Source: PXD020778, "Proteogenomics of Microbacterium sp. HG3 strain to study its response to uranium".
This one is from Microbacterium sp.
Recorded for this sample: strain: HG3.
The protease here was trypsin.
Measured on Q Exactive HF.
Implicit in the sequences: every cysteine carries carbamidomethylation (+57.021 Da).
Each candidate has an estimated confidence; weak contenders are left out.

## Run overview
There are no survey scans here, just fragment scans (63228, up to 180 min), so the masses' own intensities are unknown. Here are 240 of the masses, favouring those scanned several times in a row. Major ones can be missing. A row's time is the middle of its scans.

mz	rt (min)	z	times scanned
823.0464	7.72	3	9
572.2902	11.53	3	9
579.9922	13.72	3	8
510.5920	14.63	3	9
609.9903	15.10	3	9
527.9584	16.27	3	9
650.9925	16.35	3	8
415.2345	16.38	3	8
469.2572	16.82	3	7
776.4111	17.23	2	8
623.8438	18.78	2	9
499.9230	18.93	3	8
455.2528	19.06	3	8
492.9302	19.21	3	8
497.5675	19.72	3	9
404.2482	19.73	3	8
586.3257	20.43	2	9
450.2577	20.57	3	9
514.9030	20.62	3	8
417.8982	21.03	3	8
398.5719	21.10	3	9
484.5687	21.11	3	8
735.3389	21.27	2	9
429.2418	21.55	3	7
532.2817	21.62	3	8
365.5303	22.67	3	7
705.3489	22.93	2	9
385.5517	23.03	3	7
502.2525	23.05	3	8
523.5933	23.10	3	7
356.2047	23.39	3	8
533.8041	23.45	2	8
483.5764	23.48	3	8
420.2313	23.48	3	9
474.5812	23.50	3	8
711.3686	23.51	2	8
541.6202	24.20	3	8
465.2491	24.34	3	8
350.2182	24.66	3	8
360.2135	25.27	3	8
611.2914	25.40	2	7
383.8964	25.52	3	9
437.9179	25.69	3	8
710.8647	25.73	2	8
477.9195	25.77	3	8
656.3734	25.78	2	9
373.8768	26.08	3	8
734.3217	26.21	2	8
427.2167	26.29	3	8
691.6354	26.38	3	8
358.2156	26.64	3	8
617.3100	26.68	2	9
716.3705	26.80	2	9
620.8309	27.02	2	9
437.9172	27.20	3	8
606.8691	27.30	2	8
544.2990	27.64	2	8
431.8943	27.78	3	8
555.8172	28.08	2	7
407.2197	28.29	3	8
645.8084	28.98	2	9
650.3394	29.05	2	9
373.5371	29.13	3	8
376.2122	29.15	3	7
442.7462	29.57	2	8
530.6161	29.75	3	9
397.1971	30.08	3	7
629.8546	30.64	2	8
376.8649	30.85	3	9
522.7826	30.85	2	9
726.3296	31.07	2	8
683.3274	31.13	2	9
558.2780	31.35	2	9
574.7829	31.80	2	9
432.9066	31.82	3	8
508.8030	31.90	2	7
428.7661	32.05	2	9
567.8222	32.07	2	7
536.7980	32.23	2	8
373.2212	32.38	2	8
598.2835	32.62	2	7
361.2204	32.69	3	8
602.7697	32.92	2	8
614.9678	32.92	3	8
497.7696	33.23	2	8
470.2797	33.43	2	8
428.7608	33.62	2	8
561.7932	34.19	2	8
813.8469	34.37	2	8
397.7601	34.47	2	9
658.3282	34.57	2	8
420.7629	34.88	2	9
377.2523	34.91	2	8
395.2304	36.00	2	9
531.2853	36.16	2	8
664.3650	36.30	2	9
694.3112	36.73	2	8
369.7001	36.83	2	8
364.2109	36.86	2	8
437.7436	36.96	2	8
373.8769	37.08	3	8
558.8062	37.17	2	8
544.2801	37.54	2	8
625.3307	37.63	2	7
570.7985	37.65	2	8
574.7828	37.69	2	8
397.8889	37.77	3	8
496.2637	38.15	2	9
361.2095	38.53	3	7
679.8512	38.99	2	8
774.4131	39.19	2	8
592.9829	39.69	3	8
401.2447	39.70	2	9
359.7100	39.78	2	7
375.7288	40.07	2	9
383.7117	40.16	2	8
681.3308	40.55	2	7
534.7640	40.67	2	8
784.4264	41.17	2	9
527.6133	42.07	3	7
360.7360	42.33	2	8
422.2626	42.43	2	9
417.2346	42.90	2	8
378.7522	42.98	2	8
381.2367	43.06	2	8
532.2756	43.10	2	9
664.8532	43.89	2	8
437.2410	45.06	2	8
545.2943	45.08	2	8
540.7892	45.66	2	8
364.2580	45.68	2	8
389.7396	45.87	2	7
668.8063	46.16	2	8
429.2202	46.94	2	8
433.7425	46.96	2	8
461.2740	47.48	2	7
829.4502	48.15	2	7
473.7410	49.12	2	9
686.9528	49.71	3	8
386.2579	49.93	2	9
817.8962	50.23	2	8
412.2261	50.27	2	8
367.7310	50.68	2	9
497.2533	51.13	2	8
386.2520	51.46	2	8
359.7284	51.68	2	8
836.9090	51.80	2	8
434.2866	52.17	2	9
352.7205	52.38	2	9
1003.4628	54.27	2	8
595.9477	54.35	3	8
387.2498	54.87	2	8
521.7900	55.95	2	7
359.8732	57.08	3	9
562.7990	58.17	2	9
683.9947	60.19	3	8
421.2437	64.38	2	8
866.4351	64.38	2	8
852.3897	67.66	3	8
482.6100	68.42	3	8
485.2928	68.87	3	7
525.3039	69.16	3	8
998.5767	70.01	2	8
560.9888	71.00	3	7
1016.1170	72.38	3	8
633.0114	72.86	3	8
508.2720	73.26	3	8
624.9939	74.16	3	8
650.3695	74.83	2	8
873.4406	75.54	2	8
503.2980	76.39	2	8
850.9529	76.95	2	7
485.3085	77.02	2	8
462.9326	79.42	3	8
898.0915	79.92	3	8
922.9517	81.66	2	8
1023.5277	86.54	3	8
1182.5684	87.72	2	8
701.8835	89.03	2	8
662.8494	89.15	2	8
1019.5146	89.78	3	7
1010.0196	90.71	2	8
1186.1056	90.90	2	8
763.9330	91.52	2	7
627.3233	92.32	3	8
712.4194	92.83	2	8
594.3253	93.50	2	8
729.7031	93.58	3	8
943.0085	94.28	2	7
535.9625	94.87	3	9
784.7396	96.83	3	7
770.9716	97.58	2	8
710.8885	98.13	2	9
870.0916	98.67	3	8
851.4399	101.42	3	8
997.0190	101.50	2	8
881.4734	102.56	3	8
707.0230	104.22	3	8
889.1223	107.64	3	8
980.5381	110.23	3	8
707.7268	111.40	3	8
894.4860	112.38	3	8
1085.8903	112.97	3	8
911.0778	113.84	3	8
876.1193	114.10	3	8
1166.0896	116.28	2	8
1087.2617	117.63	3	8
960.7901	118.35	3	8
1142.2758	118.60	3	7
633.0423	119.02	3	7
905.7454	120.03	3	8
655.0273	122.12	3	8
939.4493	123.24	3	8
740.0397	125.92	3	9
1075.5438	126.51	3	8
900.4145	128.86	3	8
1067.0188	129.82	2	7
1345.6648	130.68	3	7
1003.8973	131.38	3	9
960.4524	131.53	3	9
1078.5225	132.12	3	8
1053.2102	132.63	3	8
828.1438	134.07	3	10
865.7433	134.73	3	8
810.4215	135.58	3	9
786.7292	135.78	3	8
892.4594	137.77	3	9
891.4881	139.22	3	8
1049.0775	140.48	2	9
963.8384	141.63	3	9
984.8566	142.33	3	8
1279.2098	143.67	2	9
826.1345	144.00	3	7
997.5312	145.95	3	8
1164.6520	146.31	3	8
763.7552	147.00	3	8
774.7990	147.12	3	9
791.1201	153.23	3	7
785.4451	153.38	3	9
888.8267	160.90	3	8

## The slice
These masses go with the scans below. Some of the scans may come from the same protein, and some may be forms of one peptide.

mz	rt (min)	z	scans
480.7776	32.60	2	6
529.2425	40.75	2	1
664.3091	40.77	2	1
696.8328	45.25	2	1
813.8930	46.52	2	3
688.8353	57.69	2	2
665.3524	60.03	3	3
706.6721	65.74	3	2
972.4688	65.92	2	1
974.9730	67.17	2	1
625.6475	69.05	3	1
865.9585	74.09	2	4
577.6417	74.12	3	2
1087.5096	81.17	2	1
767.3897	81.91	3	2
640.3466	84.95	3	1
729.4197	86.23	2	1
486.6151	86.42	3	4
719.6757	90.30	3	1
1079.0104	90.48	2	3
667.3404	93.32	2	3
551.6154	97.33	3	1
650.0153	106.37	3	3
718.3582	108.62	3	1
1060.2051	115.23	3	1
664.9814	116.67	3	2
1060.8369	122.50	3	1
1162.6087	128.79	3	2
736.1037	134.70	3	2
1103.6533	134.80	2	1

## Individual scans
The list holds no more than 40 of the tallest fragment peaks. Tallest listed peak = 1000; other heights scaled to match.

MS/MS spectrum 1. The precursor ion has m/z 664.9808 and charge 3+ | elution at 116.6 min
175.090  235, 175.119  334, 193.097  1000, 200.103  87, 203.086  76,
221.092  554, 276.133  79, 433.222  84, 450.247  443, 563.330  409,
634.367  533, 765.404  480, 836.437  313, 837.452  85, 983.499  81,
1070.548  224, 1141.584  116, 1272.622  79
Best match: GYVSDAQMASFAMAIFQR (confidence 0.99)
Protein: Thymidine phosphorylase (MLI01_12130, A0A4Y4B3K9, Microbacterium maritypicum)
Matched peaks:
* 175.090 = MA-CO internal
* 175.119 = y1
* 193.097 = a2
* 200.103 = AQ internal
* 203.086 = MA internal
* 221.092 = b2
* 276.133 = FQ internal
* 433.222 = y3-NH3
* 450.247 = y3
* 563.330 = y4
* 634.367 = y5
* 765.404 = y6
* 836.437 = y7
* 1070.548 = y9
* 1141.584 = y10
* 1272.622 = y11

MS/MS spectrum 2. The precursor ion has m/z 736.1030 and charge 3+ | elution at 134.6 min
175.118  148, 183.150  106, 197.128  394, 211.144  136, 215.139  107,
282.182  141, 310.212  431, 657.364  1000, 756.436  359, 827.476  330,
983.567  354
Best match: ITLPLAPLVASFGVAVPQLSGR (confidence 0.90)
Protein: Thymidine phosphorylase (MLI01_12130, A0A4Y4B3K9, Microbacterium maritypicum)
Matched peaks:
* 175.118 = y1
* 183.150 = LP-CO internal
* 197.128 = b2-H2O
* 211.144 = LP internal
* 215.139 = b2
* 282.182 = PLA internal
* 310.212 = b3-H2O
* 657.364 = y6
* 756.436 = y7
* 827.476 = y8
* 983.567 = y10

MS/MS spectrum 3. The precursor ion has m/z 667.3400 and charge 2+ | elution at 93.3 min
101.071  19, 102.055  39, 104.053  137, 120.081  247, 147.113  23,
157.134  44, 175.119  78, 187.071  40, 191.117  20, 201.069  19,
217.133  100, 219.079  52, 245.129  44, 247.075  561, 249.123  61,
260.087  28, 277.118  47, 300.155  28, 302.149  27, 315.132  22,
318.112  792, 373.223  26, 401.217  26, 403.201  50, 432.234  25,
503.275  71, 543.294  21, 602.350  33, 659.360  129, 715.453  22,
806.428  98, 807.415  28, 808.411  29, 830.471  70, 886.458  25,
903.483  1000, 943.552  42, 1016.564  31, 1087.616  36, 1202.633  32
Best match: MDALPFGVAAWR (confidence 0.99)
Protein: Thymidine phosphorylase (MLI01_12130, A0A4Y4B3K9, Microbacterium maritypicum)
Matched peaks:
* 104.053 = imm(M)
* 120.081 = imm(F)
* 175.119 = y1
* 187.071 = DA internal
* 217.133 = PF-CO internal
* 219.079 = a2
* 245.129 = PF internal
* 247.075 = b2
* 300.155 = DAL internal
* 302.149 = PFG internal
* 318.112 = b3
* 401.217 = PFGV internal
* 432.234 = y3
* 503.275 = y4
* 543.294 = PFGVAA internal
* 602.350 = y5
* 659.360 = y6
* 806.428 = y7
* 886.458 = y8-NH3
* 903.483 = y8
* 1016.564 = y9
* 1087.616 = y10
* 1202.633 = y11

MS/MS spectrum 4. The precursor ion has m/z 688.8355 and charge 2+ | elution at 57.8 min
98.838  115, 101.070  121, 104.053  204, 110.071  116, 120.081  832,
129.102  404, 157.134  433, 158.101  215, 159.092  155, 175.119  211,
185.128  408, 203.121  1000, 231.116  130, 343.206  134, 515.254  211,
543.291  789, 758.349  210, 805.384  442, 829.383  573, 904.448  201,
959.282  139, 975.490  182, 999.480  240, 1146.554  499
Best match: MVFGLAQDGDAPR (confidence 0.98)
Protein: D-serine/D-alanine/glycine transporter (cycA, A0AAD3X2A1, Microbacterium maritypicum)
Matched peaks:
* 101.070 = imm(Q)
* 104.053 = imm(M)
* 120.081 = imm(F)
* 175.119 = y1
* 203.121 = a2
* 231.116 = b2
* 343.206 = y3
* 515.254 = y5
* 758.349 = y7
* 829.383 = y8
* 999.480 = y10
* 1146.554 = y11
Probably mixed in: LAGCAVFDPVGDR, 2+, precursor 688.84. Ions: b2 185.128, y5 543.291, y7 805.384, y8 904.448, y9 975.490

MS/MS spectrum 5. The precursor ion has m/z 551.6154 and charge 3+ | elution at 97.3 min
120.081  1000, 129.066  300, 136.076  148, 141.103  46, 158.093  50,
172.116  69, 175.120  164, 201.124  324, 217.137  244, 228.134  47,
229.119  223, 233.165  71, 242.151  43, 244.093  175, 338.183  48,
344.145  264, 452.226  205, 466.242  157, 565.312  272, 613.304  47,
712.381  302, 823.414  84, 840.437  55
Best match: GADLDLDLQFINYR (confidence 0.99)
Protein: YajQ family cyclic di-GMP-binding protein (NMQ05_14680, A0ACD4B4C5, Microbacterium maritypicum)
Matched peaks:
* 120.081 = imm(F)
* 129.066 = b2
* 136.076 = imm(Y)
* 158.093 = y1-NH3
* 175.120 = y1
* 201.124 = DL-CO internal
* 228.134 = IN internal
* 229.119 = DL internal
* 242.151 = LQ internal
* 244.093 = b3
* 338.183 = y2
* 344.145 = DLD internal
* 452.226 = y3
* 565.312 = y4
* 712.381 = y5
* 823.414 = y6-NH3
* 840.437 = y6

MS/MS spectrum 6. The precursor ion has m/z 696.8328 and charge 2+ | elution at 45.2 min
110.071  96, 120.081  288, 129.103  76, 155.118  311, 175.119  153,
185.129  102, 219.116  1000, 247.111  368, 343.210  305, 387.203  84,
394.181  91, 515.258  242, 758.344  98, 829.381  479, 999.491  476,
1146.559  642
Relative to scan 4, the neutral mass is about 15.99 Da heavier. Recurring here: scan 4's y1, y3, y5, y7, y8, y10 and y11. Moved by the same mass: scan 4's b2 to 247.111.
Best match: M(ox)VFGLAQDGDAPR (confidence 0.99)
Protein: D-serine/D-alanine/glycine transporter (cycA, A0AAD3X2A1, Microbacterium maritypicum)
Matched peaks:
* 120.081 = imm(F)
* 175.119 = y1
* 185.129 = LA internal
* 219.116 = a2
* 247.111 = b2
* 343.210 = y3
* 387.203 = b4-CH4SO
* 394.181 = b3
* 515.258 = y5
* 758.344 = y7
* 829.381 = y8
* 999.491 = y10
* 1146.559 = y11

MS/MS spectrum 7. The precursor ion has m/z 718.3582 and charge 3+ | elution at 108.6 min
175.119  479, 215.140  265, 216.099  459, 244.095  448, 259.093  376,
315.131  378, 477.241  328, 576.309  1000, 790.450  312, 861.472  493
Best match: NEAASTFTLEEVATIVSQSR (confidence 0.90)
Matched peaks:
* 175.119 = y1
* 215.140 = TL internal
* 216.099 = a2
* 244.095 = b2
* 259.093 = EE internal
* 315.131 = b3
* 477.241 = y4
* 576.309 = y5
* 790.450 = y7
* 861.472 = y8

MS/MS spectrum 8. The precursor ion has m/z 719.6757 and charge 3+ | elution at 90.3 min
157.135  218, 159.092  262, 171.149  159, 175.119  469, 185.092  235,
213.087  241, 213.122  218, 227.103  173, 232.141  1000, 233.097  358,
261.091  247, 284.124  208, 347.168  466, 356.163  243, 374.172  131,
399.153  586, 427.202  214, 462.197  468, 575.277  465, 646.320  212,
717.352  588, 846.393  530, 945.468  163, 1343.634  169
Best match: EMLALAGQPDADVEAALDDGR (confidence 0.99)
Protein: Thymidine phosphorylase (MLI01_12130, A0A4Y4B3K9, Microbacterium maritypicum)
Matched peaks:
* 175.119 = y1
* 185.092 = PD-CO internal
* 213.087 = PD internal
* 232.141 = y2
* 233.097 = a2
* 261.091 = b2
* 284.124 = PDA internal
* 347.168 = y3
* 356.163 = b3-H2O
* 374.172 = b3
* 399.153 = PDAD internal
* 427.202 = b4-H2O
* 462.197 = y4
* 575.277 = y5
* 646.320 = y6
* 717.352 = y7
* 846.393 = y8
* 945.468 = y9
* 1343.634 = y13

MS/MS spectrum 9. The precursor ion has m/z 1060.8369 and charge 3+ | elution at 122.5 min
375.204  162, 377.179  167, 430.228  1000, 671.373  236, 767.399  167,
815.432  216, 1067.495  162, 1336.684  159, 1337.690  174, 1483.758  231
Best match: AALSNEEMFAQMQGDVGAVICAAGSGLAPADK selected as M+1 (confidence 0.55)
Protein: Thymidine phosphorylase (MLI01_12130, A0A4Y4B3K9, Microbacterium maritypicum), if the peptide is right
Matched peaks:
* 430.228 = y4
* 671.373 = y7
* 815.432 = y9

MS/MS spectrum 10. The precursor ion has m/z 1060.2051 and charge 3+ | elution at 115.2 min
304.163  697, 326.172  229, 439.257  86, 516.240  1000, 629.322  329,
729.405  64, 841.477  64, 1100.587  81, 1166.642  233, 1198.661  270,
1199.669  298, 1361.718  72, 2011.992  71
Best match: GRPVTDVNFLVYFNSGDEPIDLVIPDER selected as M+2 (confidence 0.85)
Matched peaks:
* 304.163 = y2
* 326.172 = PID internal
* 439.257 = PIDL internal
* 516.240 = y4
* 629.322 = y5
* 841.477 = y7
* 1166.642 = y10
* 1198.661 = b11
* 1199.669 = b11+i
* 1361.718 = b12

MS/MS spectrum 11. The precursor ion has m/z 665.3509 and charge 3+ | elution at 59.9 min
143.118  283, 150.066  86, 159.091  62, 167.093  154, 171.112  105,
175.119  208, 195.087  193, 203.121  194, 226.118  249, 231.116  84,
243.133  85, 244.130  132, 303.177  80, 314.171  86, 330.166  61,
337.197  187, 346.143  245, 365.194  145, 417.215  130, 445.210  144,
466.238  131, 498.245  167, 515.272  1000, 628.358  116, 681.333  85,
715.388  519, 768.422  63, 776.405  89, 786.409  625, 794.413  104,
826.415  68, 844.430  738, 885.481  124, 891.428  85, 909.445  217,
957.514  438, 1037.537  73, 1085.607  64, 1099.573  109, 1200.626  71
Best match: GLGHTGGTLDKLESIPGWR (confidence 0.99)
Protein: Thymidine phosphorylase (MLI01_12130, A0A4Y4B3K9, Microbacterium maritypicum)
Matched peaks:
* 143.118 = a2
* 159.091 = imm(W)
* 167.093 = GH-CO internal
* 171.112 = b2
* 175.119 = y1
* 195.087 = GH internal
* 243.133 = LE internal
* 244.130 = DK internal
* 330.166 = TLD internal
* 337.197 = a4
* 365.194 = b4
* 466.238 = b5
* 498.245 = y4-NH3
* 515.272 = y4
* 628.358 = y5
* 681.333 = b8
* 715.388 = y6
* 776.405 = b9-H2O
* 794.413 = b9
* 826.415 = y7-H2O
* 844.430 = y7
* 891.428 = b10-H2O
* 909.445 = b10
* 957.514 = y8
* 1037.537 = b11
* 1085.607 = y9
* 1200.626 = y10

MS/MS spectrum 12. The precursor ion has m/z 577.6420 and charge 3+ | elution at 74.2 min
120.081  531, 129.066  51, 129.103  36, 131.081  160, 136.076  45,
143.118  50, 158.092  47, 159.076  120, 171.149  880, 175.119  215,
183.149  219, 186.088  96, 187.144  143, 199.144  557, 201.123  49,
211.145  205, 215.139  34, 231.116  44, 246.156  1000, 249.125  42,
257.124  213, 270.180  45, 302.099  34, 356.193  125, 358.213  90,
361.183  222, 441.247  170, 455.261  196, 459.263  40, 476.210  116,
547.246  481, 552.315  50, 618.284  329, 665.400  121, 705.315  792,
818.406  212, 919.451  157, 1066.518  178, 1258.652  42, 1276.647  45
Best match: VVAGQPLFTLSAADDAR (confidence 0.99)
Protein: Thymidine phosphorylase (MLI01_12130, A0A4Y4B3K9, Microbacterium maritypicum)
Matched peaks:
* 120.081 = imm(F)
* 129.066 = AG internal
* 131.081 = SA-CO internal
* 158.092 = y1-NH3
* 159.076 = SA internal
* 171.149 = a2
* 175.119 = y1
* 183.149 = PL-CO internal
* 186.088 = GQ internal
* 187.144 = TL-CO internal
* 199.144 = b2
* 201.123 = LS internal
* 211.145 = PL internal
* 215.139 = TL internal
* 246.156 = y2
* 249.125 = FT internal
* 257.124 = AGQ internal
* 270.180 = b3
* 302.099 = ADD internal
* 356.193 = VAGQ internal
* 358.213 = PLF internal
* 361.183 = y3
* 455.261 = b5
* 459.263 = PLFT internal
* 476.210 = y4
* 547.246 = y5
* 552.315 = b6
* 618.284 = y6
* 665.400 = b7
* 705.315 = y7
* 818.406 = y8
* 919.451 = y9
* 1066.518 = y10
* 1258.652 = y12-H2O
* 1276.647 = y12

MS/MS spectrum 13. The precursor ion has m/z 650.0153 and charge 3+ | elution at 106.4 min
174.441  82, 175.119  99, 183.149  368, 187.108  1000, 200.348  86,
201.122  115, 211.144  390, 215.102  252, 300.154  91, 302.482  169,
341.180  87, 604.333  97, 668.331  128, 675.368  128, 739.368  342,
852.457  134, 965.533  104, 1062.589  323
Best match: DVTGTVEAIPLIASSIM(ox)SK (confidence 0.90)
Protein: Thymidine phosphorylase (MLI01_12130, A0A4Y4B3K9, Microbacterium maritypicum)
Matched peaks:
* 183.149 = IP-CO internal
* 187.108 = a2
* 201.122 = VT internal
* 211.144 = IP internal
* 215.102 = b2
* 300.154 = VEA internal
* 604.333 = y6-CH4SO
* 668.331 = y6
* 675.368 = y7-CH4SO
* 739.368 = y7
* 852.457 = y8
* 965.533 = y9
* 1062.589 = y10

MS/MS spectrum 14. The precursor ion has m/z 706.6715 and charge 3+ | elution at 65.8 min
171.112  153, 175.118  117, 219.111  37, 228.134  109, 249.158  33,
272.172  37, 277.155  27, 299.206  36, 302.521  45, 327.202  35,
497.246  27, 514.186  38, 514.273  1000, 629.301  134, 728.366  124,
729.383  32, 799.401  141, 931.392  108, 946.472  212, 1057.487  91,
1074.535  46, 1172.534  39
Best match: AVGVDTGGCNIQFAVDPANGR (confidence 0.99)
Matched peaks:
* 171.112 = b2
* 175.118 = y1
* 219.111 = FA internal
* 228.134 = b3
* 299.206 = a4
* 327.202 = b4
* 497.246 = y5-NH3
* 514.273 = y5
* 629.301 = y6
* 728.366 = y7
* 799.401 = y8
* 931.392 = b10
* 946.472 = y9
* 1074.535 = y10
* 1172.534 = b12

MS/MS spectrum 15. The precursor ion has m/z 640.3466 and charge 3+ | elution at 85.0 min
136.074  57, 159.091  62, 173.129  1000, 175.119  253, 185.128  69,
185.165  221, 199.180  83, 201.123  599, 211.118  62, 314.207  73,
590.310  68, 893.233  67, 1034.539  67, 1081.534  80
Best match: SLLLDDARPYAIAAAAMR selected as M+1 (confidence 0.90)
Matched peaks:
* 136.074 = imm(Y)
* 173.129 = a2
* 175.119 = y1
* 185.128 = AI internal
* 201.123 = b2
* 314.207 = b3
* 590.310 = y6
* 1034.539 = y10

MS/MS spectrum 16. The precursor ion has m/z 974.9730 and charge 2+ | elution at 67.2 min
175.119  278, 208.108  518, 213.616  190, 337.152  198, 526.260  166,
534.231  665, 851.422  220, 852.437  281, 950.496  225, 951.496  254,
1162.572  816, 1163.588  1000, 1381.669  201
Best match: QPQNTFAPDVPLDTYSR (confidence 0.90)
Matched peaks:
* 175.119 = y1
* 208.108 = b2-H2O
* 337.152 = b3-NH3
* 526.260 = y4
* 851.422 = y7
* 950.496 = y8
* 951.496 = y8+i
* 1162.572 = y10

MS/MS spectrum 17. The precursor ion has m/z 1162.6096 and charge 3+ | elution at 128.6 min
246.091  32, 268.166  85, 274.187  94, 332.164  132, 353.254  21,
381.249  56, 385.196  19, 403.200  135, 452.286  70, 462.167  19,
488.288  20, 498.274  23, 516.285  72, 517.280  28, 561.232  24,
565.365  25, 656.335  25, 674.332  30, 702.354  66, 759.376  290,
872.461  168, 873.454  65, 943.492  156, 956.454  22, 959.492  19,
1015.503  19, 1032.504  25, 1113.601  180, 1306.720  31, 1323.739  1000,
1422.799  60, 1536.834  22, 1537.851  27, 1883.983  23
Best match: TMVALGTDSGVATTALLTDMNVPLGLAIGNANEVR (confidence 0.90)
Protein: Thymidine phosphorylase (MLI01_12130, A0A4Y4B3K9, Microbacterium maritypicum)
Matched peaks:
* 246.091 = MN internal
* 268.166 = PLG internal
* 274.187 = y2
* 332.164 = b3
* 381.249 = PLGL internal
* 385.196 = b4-H2O
* 403.200 = b4
* 452.286 = PLGLA internal
* 462.167 = TDMN internal
* 488.288 = a5
* 498.274 = b5-H2O
* 516.285 = b5
* 517.280 = y4
* 656.335 = b7-H2O
* 702.354 = y6
* 759.376 = y7
* 872.461 = y8
* 943.492 = y9
* 1032.504 = b11
* 1113.601 = y11
* 1306.720 = y13-NH3
* 1323.739 = y13
* 1422.799 = y14
* 1536.834 = y15
* 1883.983 = y18

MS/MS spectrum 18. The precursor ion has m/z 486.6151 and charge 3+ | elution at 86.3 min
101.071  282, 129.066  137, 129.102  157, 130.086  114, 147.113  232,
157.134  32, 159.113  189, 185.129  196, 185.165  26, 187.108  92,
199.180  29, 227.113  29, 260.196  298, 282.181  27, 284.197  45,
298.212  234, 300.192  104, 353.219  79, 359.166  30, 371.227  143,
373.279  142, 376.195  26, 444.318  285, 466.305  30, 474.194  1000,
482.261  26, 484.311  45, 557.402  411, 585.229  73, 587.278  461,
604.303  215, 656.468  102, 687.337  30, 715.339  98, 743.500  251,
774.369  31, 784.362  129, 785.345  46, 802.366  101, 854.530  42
Best match: SRDDLQSVIALLK (confidence 0.99)
Protein: YajQ family cyclic di-GMP-binding protein (NMQ05_14680, A0ACD4B4C5, Microbacterium maritypicum)
Matched peaks:
* 101.071 = imm(Q)
* 129.102 = y1-H2O
* 130.086 = y1-NH3
* 147.113 = y1
* 157.134 = IA-CO internal
* 159.113 = SV-CO internal
* 185.129 = IA internal
* 187.108 = SV internal
* 227.113 = b2-NH3
* 260.196 = y2
* 282.181 = SVI-H2O internal
* 284.197 = VIA internal
* 298.212 = IAL internal
* 300.192 = SVI internal
* 359.166 = b3
* 371.227 = SVIA internal
* 373.279 = y3
* 444.318 = y4
* 474.194 = b4
* 484.311 = y9-NH3^2
* 557.402 = y5
* 587.278 = b5
* 656.468 = y6
* 687.337 = a6
* 715.339 = b6
* 743.500 = y7
* 774.369 = a7
* 784.362 = b7-H2O
* 785.345 = b7-NH3
* 802.366 = b7
* 854.530 = y8-NH3

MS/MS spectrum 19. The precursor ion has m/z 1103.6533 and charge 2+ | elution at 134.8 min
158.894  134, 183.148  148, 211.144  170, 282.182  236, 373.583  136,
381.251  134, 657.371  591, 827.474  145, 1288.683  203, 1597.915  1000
Best match: ITLPLAPLVASFGVAVPQLSGR (confidence 0.60)
Protein: Thymidine phosphorylase (MLI01_12130, A0A4Y4B3K9, Microbacterium maritypicum), if the peptide is right
Matched peaks:
* 183.148 = LP-CO internal
* 211.144 = LP internal
* 282.182 = PLA internal
* 381.251 = APLV internal
* 657.371 = y6
* 827.474 = y8
* 1288.683 = y13
* 1597.915 = y16

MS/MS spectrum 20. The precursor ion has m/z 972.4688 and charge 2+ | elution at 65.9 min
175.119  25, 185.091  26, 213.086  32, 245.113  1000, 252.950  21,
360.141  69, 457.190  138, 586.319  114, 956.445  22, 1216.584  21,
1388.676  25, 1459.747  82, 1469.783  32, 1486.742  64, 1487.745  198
Best match: LGPIDGHHEIFNGVPDPE selected as M+1 (confidence 0.45) / LGPIDGHHEIFN(deam)GVPDPE (confidence 0.15)
Either deamidation, or the instrument picked a heavier isotope.
Matched peaks, assuming the first:
* 185.091 = PD-CO internal
* 213.086 = PD internal
* 245.113 = y2
* 360.141 = y3
* 457.190 = y4
* 956.445 = b9
* 1486.742 = b14
* 1487.745 = b14+i

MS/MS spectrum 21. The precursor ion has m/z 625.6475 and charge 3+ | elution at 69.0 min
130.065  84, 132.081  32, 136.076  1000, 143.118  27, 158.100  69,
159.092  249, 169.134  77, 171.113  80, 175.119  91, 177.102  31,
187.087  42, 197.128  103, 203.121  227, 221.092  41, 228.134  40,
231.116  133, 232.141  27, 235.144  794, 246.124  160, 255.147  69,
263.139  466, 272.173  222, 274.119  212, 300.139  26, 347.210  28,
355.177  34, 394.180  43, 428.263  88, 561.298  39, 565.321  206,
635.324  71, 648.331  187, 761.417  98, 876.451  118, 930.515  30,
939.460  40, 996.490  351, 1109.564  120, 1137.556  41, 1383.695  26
Best match: YVMVSWLGSTADHGVPR (confidence 0.99)
Matched peaks:
* 136.076 = imm(Y)
* 143.118 = LG-CO internal
* 159.092 = imm(W)
* 169.134 = VP-CO internal
* 171.113 = LG internal
* 175.119 = y1
* 197.128 = VP internal
* 203.121 = VM-CO internal
* 231.116 = VM internal
* 235.144 = a2
* 246.124 = SW-CO internal
* 255.147 = y2-NH3
* 263.139 = b2
* 272.173 = y2
* 274.119 = SW internal
* 394.180 = b3
* 428.263 = y4
* 565.321 = y5
* 648.331 = y12^2
* 939.460 = y9
* 996.490 = y10
* 1109.564 = y11

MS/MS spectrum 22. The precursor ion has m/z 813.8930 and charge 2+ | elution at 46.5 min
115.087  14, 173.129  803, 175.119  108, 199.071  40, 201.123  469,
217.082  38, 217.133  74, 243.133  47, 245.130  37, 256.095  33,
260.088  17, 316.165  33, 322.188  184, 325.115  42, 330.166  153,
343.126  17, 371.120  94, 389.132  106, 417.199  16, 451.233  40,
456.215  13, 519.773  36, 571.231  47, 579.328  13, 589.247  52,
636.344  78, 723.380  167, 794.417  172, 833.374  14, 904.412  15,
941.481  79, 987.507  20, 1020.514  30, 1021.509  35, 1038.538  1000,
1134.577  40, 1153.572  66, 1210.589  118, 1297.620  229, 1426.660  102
Best match: SLESGDPFASGKEFR (confidence 0.99)
Protein: YajQ family cyclic di-GMP-binding protein (NMQ05_14680, A0ACD4B4C5, Microbacterium maritypicum)
Matched peaks:
* 173.129 = a2
* 175.119 = y1
* 199.071 = ES-H2O internal
* 201.123 = b2
* 217.082 = ES internal
* 217.133 = PF-CO internal
* 243.133 = LE internal
* 245.130 = PF internal
* 260.088 = SGD internal
* 316.165 = PFA internal
* 322.188 = y2
* 330.166 = b3
* 389.132 = ESGD internal
* 417.199 = b4
* 451.233 = y3
* 456.215 = b5-H2O
* 519.773 = y9^2
* 571.231 = b6-H2O
* 579.328 = y4
* 589.247 = b6
* 636.344 = y5
* 723.380 = y6
* 794.417 = y7
* 833.374 = b8
* 904.412 = b9
* 941.481 = y8
* 1021.509 = y9-NH3
* 1038.538 = y9
* 1153.572 = y10
* 1210.589 = y11
* 1297.620 = y12
* 1426.660 = y13

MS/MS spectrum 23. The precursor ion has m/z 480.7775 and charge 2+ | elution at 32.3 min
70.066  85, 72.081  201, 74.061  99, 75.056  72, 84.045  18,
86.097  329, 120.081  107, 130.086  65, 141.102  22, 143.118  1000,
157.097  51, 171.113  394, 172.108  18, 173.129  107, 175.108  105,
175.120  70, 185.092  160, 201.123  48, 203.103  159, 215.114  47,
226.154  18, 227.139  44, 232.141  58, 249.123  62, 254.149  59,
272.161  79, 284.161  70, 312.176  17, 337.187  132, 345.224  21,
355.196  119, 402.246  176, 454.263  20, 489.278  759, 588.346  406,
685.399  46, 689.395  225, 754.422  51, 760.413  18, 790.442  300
Best match: GITTVSGLGR (confidence 0.99)
Protein: Dihydrolipoyl dehydrogenase (pdhD, A0A4Y4B627, Microbacterium maritypicum)
Matched peaks:
* 72.081 = imm(V)
* 74.061 = imm(T)
* 86.097 = imm(L/I)
* 143.118 = a2
* 171.113 = b2
* 173.129 = TV-CO internal
* 175.108 = TT-CO internal
* 175.120 = y1
* 185.092 = TT-H2O internal
* 201.123 = TV internal
* 203.103 = TT internal
* 215.114 = y2-NH3
* 232.141 = y2
* 254.149 = b3-H2O
* 272.161 = b3
* 345.224 = y3
* 355.196 = b4-H2O
* 402.246 = y4
* 454.263 = b5-H2O
* 489.278 = y5
* 588.346 = y6
* 689.395 = y7
* 790.442 = y8

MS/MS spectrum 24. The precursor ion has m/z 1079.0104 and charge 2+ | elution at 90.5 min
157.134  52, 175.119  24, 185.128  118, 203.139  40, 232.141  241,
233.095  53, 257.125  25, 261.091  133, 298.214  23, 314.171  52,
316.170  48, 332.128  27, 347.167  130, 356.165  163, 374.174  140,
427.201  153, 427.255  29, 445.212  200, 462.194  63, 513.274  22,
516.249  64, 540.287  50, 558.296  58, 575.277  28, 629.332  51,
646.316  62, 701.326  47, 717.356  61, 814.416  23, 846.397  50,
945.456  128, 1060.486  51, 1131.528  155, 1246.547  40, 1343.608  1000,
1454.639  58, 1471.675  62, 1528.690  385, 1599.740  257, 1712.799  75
Same neutral mass as scan 8, at another charge and at about the same time. Shared peaks include scan 8's y3, y4, y5, y6, y7, y8, y9 and y13.
Best match: EMLALAGQPDADVEAALDDGR (confidence 0.99)
Protein: Thymidine phosphorylase (MLI01_12130, A0A4Y4B3K9, Microbacterium maritypicum)
Matched peaks:
* 157.134 = LA-CO internal
* 175.119 = y1
* 185.128 = LA internal
* 232.141 = y2
* 233.095 = a2
* 257.125 = AGQ internal
* 261.091 = b2
* 298.214 = LAL internal
* 316.170 = MLA internal
* 347.167 = y3
* 356.165 = b3-H2O
* 374.174 = b3
* 427.201 = b4-H2O
* 445.212 = b4
* 462.194 = y4
* 540.287 = b5-H2O
* 558.296 = b5
* 575.277 = y5
* 629.332 = b6
* 646.316 = y6
* 717.356 = y7
* 814.416 = b8
* 846.397 = y8
* 945.456 = y9
* 1060.486 = y10
* 1131.528 = y11
* 1246.547 = y12
* 1343.608 = y13
* 1454.639 = y14-NH3
* 1471.675 = y14
* 1528.690 = y15
* 1712.799 = y17

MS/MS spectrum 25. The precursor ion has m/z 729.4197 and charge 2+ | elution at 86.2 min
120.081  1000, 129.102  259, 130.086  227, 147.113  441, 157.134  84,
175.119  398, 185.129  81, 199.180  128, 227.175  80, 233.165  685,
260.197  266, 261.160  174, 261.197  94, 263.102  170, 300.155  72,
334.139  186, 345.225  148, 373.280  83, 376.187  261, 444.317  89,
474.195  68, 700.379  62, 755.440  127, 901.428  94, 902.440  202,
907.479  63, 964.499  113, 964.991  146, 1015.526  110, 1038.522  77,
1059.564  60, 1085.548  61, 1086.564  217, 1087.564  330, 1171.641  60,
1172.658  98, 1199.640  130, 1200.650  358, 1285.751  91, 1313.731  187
The same neutral mass as scan 18, at another charge and at about the same time. The peaks in common include that scan's b4, y1, y2, y3 and y4.
Best match: SRDDLQSVIALLK (confidence 0.99)
Protein: YajQ family cyclic di-GMP-binding protein (NMQ05_14680, A0ACD4B4C5, Microbacterium maritypicum)
Matched peaks:
* 129.102 = y1-H2O
* 130.086 = y1-NH3
* 147.113 = y1
* 260.197 = y2
* 373.280 = y3
* 444.317 = y4
* 474.195 = b4
* 901.428 = b8
* 1085.548 = b10

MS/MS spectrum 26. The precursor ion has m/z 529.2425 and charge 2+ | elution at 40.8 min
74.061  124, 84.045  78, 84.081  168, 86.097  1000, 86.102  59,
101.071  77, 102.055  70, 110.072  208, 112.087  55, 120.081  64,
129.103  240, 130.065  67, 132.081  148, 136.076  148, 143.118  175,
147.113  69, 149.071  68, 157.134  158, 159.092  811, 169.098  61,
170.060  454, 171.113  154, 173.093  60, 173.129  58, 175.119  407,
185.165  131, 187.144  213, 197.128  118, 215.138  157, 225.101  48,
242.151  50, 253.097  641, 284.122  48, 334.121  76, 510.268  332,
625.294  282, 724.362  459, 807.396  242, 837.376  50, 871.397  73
Best match: WM(ox)VDAYTR (confidence 0.99)
Protein: Thymidine phosphorylase (MLI01_12130, A0A4Y4B3K9, Microbacterium maritypicum)
Matched peaks:
* 74.061 = imm(T)
* 112.087 = imm(R-NH3)
* 136.076 = imm(Y)
* 159.092 = imm(W)
* 175.119 = y1
* 334.121 = b2
* 510.268 = y4
* 625.294 = y5
* 724.362 = y6
* 807.396 = y7-CH4SO
* 871.397 = y7

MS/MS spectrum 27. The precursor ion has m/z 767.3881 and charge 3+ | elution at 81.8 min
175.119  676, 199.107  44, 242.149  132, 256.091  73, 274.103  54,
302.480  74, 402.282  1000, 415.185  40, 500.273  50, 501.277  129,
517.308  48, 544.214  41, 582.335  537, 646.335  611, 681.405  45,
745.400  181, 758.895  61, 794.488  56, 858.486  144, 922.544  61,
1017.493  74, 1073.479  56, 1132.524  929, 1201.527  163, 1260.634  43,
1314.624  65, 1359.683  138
Best match: DGTVWVHDYQLQLVPQM(ox)VR (confidence 0.90)
Matched peaks:
* 175.119 = y1
* 256.091 = b3-H2O
* 274.103 = b3
* 544.214 = HDYQ internal
* 582.335 = y5-CH4SO
* 646.335 = y5
* 681.405 = y6-CH4SO
* 745.400 = y6
* 794.488 = y7-CH4SO
* 858.486 = y7
* 922.544 = y8-CH4SO
* 1073.479 = b9
* 1201.527 = b10
* 1314.624 = b11

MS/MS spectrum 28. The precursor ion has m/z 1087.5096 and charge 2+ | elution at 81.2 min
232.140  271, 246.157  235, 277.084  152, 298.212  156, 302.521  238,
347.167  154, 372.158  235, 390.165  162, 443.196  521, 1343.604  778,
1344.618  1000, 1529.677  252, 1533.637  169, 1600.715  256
Best match: EM(ox)LALAGQ(deam)PDADVEAALDDGR (confidence 0.45) / EM(ox)LALAGQPDADVEAALDDGR selected as M+1 (confidence 0.40)
Either deamidation, or the instrument picked a heavier isotope.
Protein: Thymidine phosphorylase (MLI01_12130, A0A4Y4B3K9, Microbacterium maritypicum)
Matched peaks, assuming the first:
* 232.140 = y2
* 277.084 = b2
* 298.212 = LAL internal
* 347.167 = y3
* 372.158 = b3-H2O
* 390.165 = b3
* 443.196 = b4-H2O
* 1343.604 = y13
* 1344.618 = y13+i
* 1529.677 = y15
* 1600.715 = y16

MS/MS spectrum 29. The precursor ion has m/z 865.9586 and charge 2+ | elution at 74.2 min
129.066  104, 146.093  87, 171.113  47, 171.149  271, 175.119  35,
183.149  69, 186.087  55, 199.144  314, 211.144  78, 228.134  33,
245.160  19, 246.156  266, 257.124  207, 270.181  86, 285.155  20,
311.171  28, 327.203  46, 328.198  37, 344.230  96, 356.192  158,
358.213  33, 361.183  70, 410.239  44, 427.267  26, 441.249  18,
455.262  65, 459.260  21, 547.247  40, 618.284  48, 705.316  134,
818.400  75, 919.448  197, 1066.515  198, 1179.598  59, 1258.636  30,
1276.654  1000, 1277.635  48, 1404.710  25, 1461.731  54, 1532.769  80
The same neutral mass as scan 12, in a different charge state and at about the same time. The peaks in common include that scan's y3, y5, y6, y7, y8, y9, y10 and y12.
Best match: VVAGQPLFTLSAADDAR (confidence 0.99)
Protein: Thymidine phosphorylase (MLI01_12130, A0A4Y4B3K9, Microbacterium maritypicum)
Matched peaks:
* 129.066 = AG internal
* 171.113 = VA internal
* 171.149 = a2
* 175.119 = y1
* 183.149 = PL-CO internal
* 186.087 = GQ internal
* 199.144 = b2
* 211.144 = PL internal
* 228.134 = VAG internal
* 246.156 = y2
* 257.124 = AGQ internal
* 270.181 = b3
* 327.203 = b4
* 356.192 = VAGQ internal
* 358.213 = PLF internal
* 361.183 = y3
* 427.267 = a5
* 455.262 = b5
* 459.260 = PLFT internal
* 547.247 = y5
* 618.284 = y6
* 705.316 = y7
* 818.400 = y8
* 919.448 = y9
* 1066.515 = y10
* 1179.598 = y11
* 1258.636 = y12-H2O
* 1276.654 = y12
* 1404.710 = y13
* 1461.731 = y14
* 1532.769 = y15

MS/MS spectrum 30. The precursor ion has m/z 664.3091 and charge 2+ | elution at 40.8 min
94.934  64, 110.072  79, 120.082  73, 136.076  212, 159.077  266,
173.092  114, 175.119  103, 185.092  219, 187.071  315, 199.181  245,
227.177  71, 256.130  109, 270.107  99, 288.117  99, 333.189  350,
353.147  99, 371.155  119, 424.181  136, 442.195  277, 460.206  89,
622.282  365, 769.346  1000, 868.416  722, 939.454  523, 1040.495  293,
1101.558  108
Best match: DATTAVFSSDTGR (confidence 0.99)
Matched peaks:
* 120.082 = imm(F)
* 159.077 = a2
* 173.092 = AT internal
* 175.119 = y1
* 187.071 = b2
* 270.107 = b3-H2O
* 288.117 = b3
* 333.189 = y3
* 371.155 = b4-H2O
* 442.195 = b5-H2O
* 460.206 = b5
* 622.282 = y6
* 769.346 = y7
* 868.416 = y8
* 939.454 = y9
* 1040.495 = y10

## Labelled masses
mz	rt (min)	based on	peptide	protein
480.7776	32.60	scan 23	GITTVSGLGR	pdhD
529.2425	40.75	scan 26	WM(ox)VDAYTR	Thymidine phosphorylase (A0A4Y4B3K9)
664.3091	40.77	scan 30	DATTAVFSSDTGR	-
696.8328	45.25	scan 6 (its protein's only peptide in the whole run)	M(ox)VFGLAQDGDAPR	cycA (rests on one peptide)
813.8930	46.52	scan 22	SLESGDPFASGKEFR	YajQ family cyclic di-GMP-binding protein (A0ACD4B4C5)
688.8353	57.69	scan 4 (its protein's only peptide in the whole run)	MVFGLAQDGDAPR	cycA (rests on one peptide)
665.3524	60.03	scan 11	GLGHTGGTLDKLESIPGWR	Thymidine phosphorylase (A0A4Y4B3K9)
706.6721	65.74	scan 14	AVGVDTGGCNIQFAVDPANGR	-
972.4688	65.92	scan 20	LGPIDGHHEIFNGVPDPE selected as M+1 (only a guess)	-
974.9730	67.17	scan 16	QPQNTFAPDVPLDTYSR	-
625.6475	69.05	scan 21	YVMVSWLGSTADHGVPR	-
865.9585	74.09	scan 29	VVAGQPLFTLSAADDAR	Thymidine phosphorylase (A0A4Y4B3K9)
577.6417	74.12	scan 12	VVAGQPLFTLSAADDAR	Thymidine phosphorylase (A0A4Y4B3K9)
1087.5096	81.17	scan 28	EM(ox)LALAGQ(deam)PDADVEAALDDGR (uncertain)	Thymidine phosphorylase (A0A4Y4B3K9)
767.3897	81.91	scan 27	DGTVWVHDYQLQLVPQM(ox)VR	-
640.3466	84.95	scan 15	SLLLDDARPYAIAAAAMR selected as M+1	-
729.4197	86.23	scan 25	SRDDLQSVIALLK	YajQ family cyclic di-GMP-binding protein (A0ACD4B4C5)
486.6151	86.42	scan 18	SRDDLQSVIALLK	YajQ family cyclic di-GMP-binding protein (A0ACD4B4C5)
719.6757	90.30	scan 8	EMLALAGQPDADVEAALDDGR	Thymidine phosphorylase (A0A4Y4B3K9)
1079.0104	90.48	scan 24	EMLALAGQPDADVEAALDDGR	Thymidine phosphorylase (A0A4Y4B3K9)
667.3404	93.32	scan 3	MDALPFGVAAWR	Thymidine phosphorylase (A0A4Y4B3K9)
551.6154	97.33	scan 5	GADLDLDLQFINYR	YajQ family cyclic di-GMP-binding protein (A0ACD4B4C5)
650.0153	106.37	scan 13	DVTGTVEAIPLIASSIM(ox)SK	Thymidine phosphorylase (A0A4Y4B3K9)
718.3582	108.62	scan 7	NEAASTFTLEEVATIVSQSR	-
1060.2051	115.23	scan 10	GRPVTDVNFLVYFNSGDEPIDLVIPDER selected as M+2	-
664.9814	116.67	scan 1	GYVSDAQMASFAMAIFQR	Thymidine phosphorylase (A0A4Y4B3K9)
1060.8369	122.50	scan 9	AALSNEEMFAQMQGDVGAVICAAGSGLAPADK selected as M+1 (uncertain)	Thymidine phosphorylase (A0A4Y4B3K9), if the peptide is right
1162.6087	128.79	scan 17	TMVALGTDSGVATTALLTDMNVPLGLAIGNANEVR	Thymidine phosphorylase (A0A4Y4B3K9)
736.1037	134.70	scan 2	ITLPLAPLVASFGVAVPQLSGR	Thymidine phosphorylase (A0A4Y4B3K9)
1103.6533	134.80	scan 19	ITLPLAPLVASFGVAVPQLSGR (uncertain)	Thymidine phosphorylase (A0A4Y4B3K9), if the peptide is right

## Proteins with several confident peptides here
- Scans 1, 2, 3, 8, 11, 12, 13, 17, 24, 26, 28 and 29: 9 peptides of Thymidine phosphorylase (MLI01_12130, A0A4Y4B3K9, Microbacterium maritypicum). These scans cover residues 35-60, 103-143, 182-200, 233-267, 291-311, 351-362 and 390-406 of its 437 residues. Scans 9 and 19 may belong here too.
- Scans 5, 18, 22 and 25: 3 peptides of YajQ family cyclic di-GMP-binding protein (NMQ05_14680, A0ACD4B4C5, Microbacterium maritypicum). These scans cover residues 78-92 and 136-162 of its 162 residues.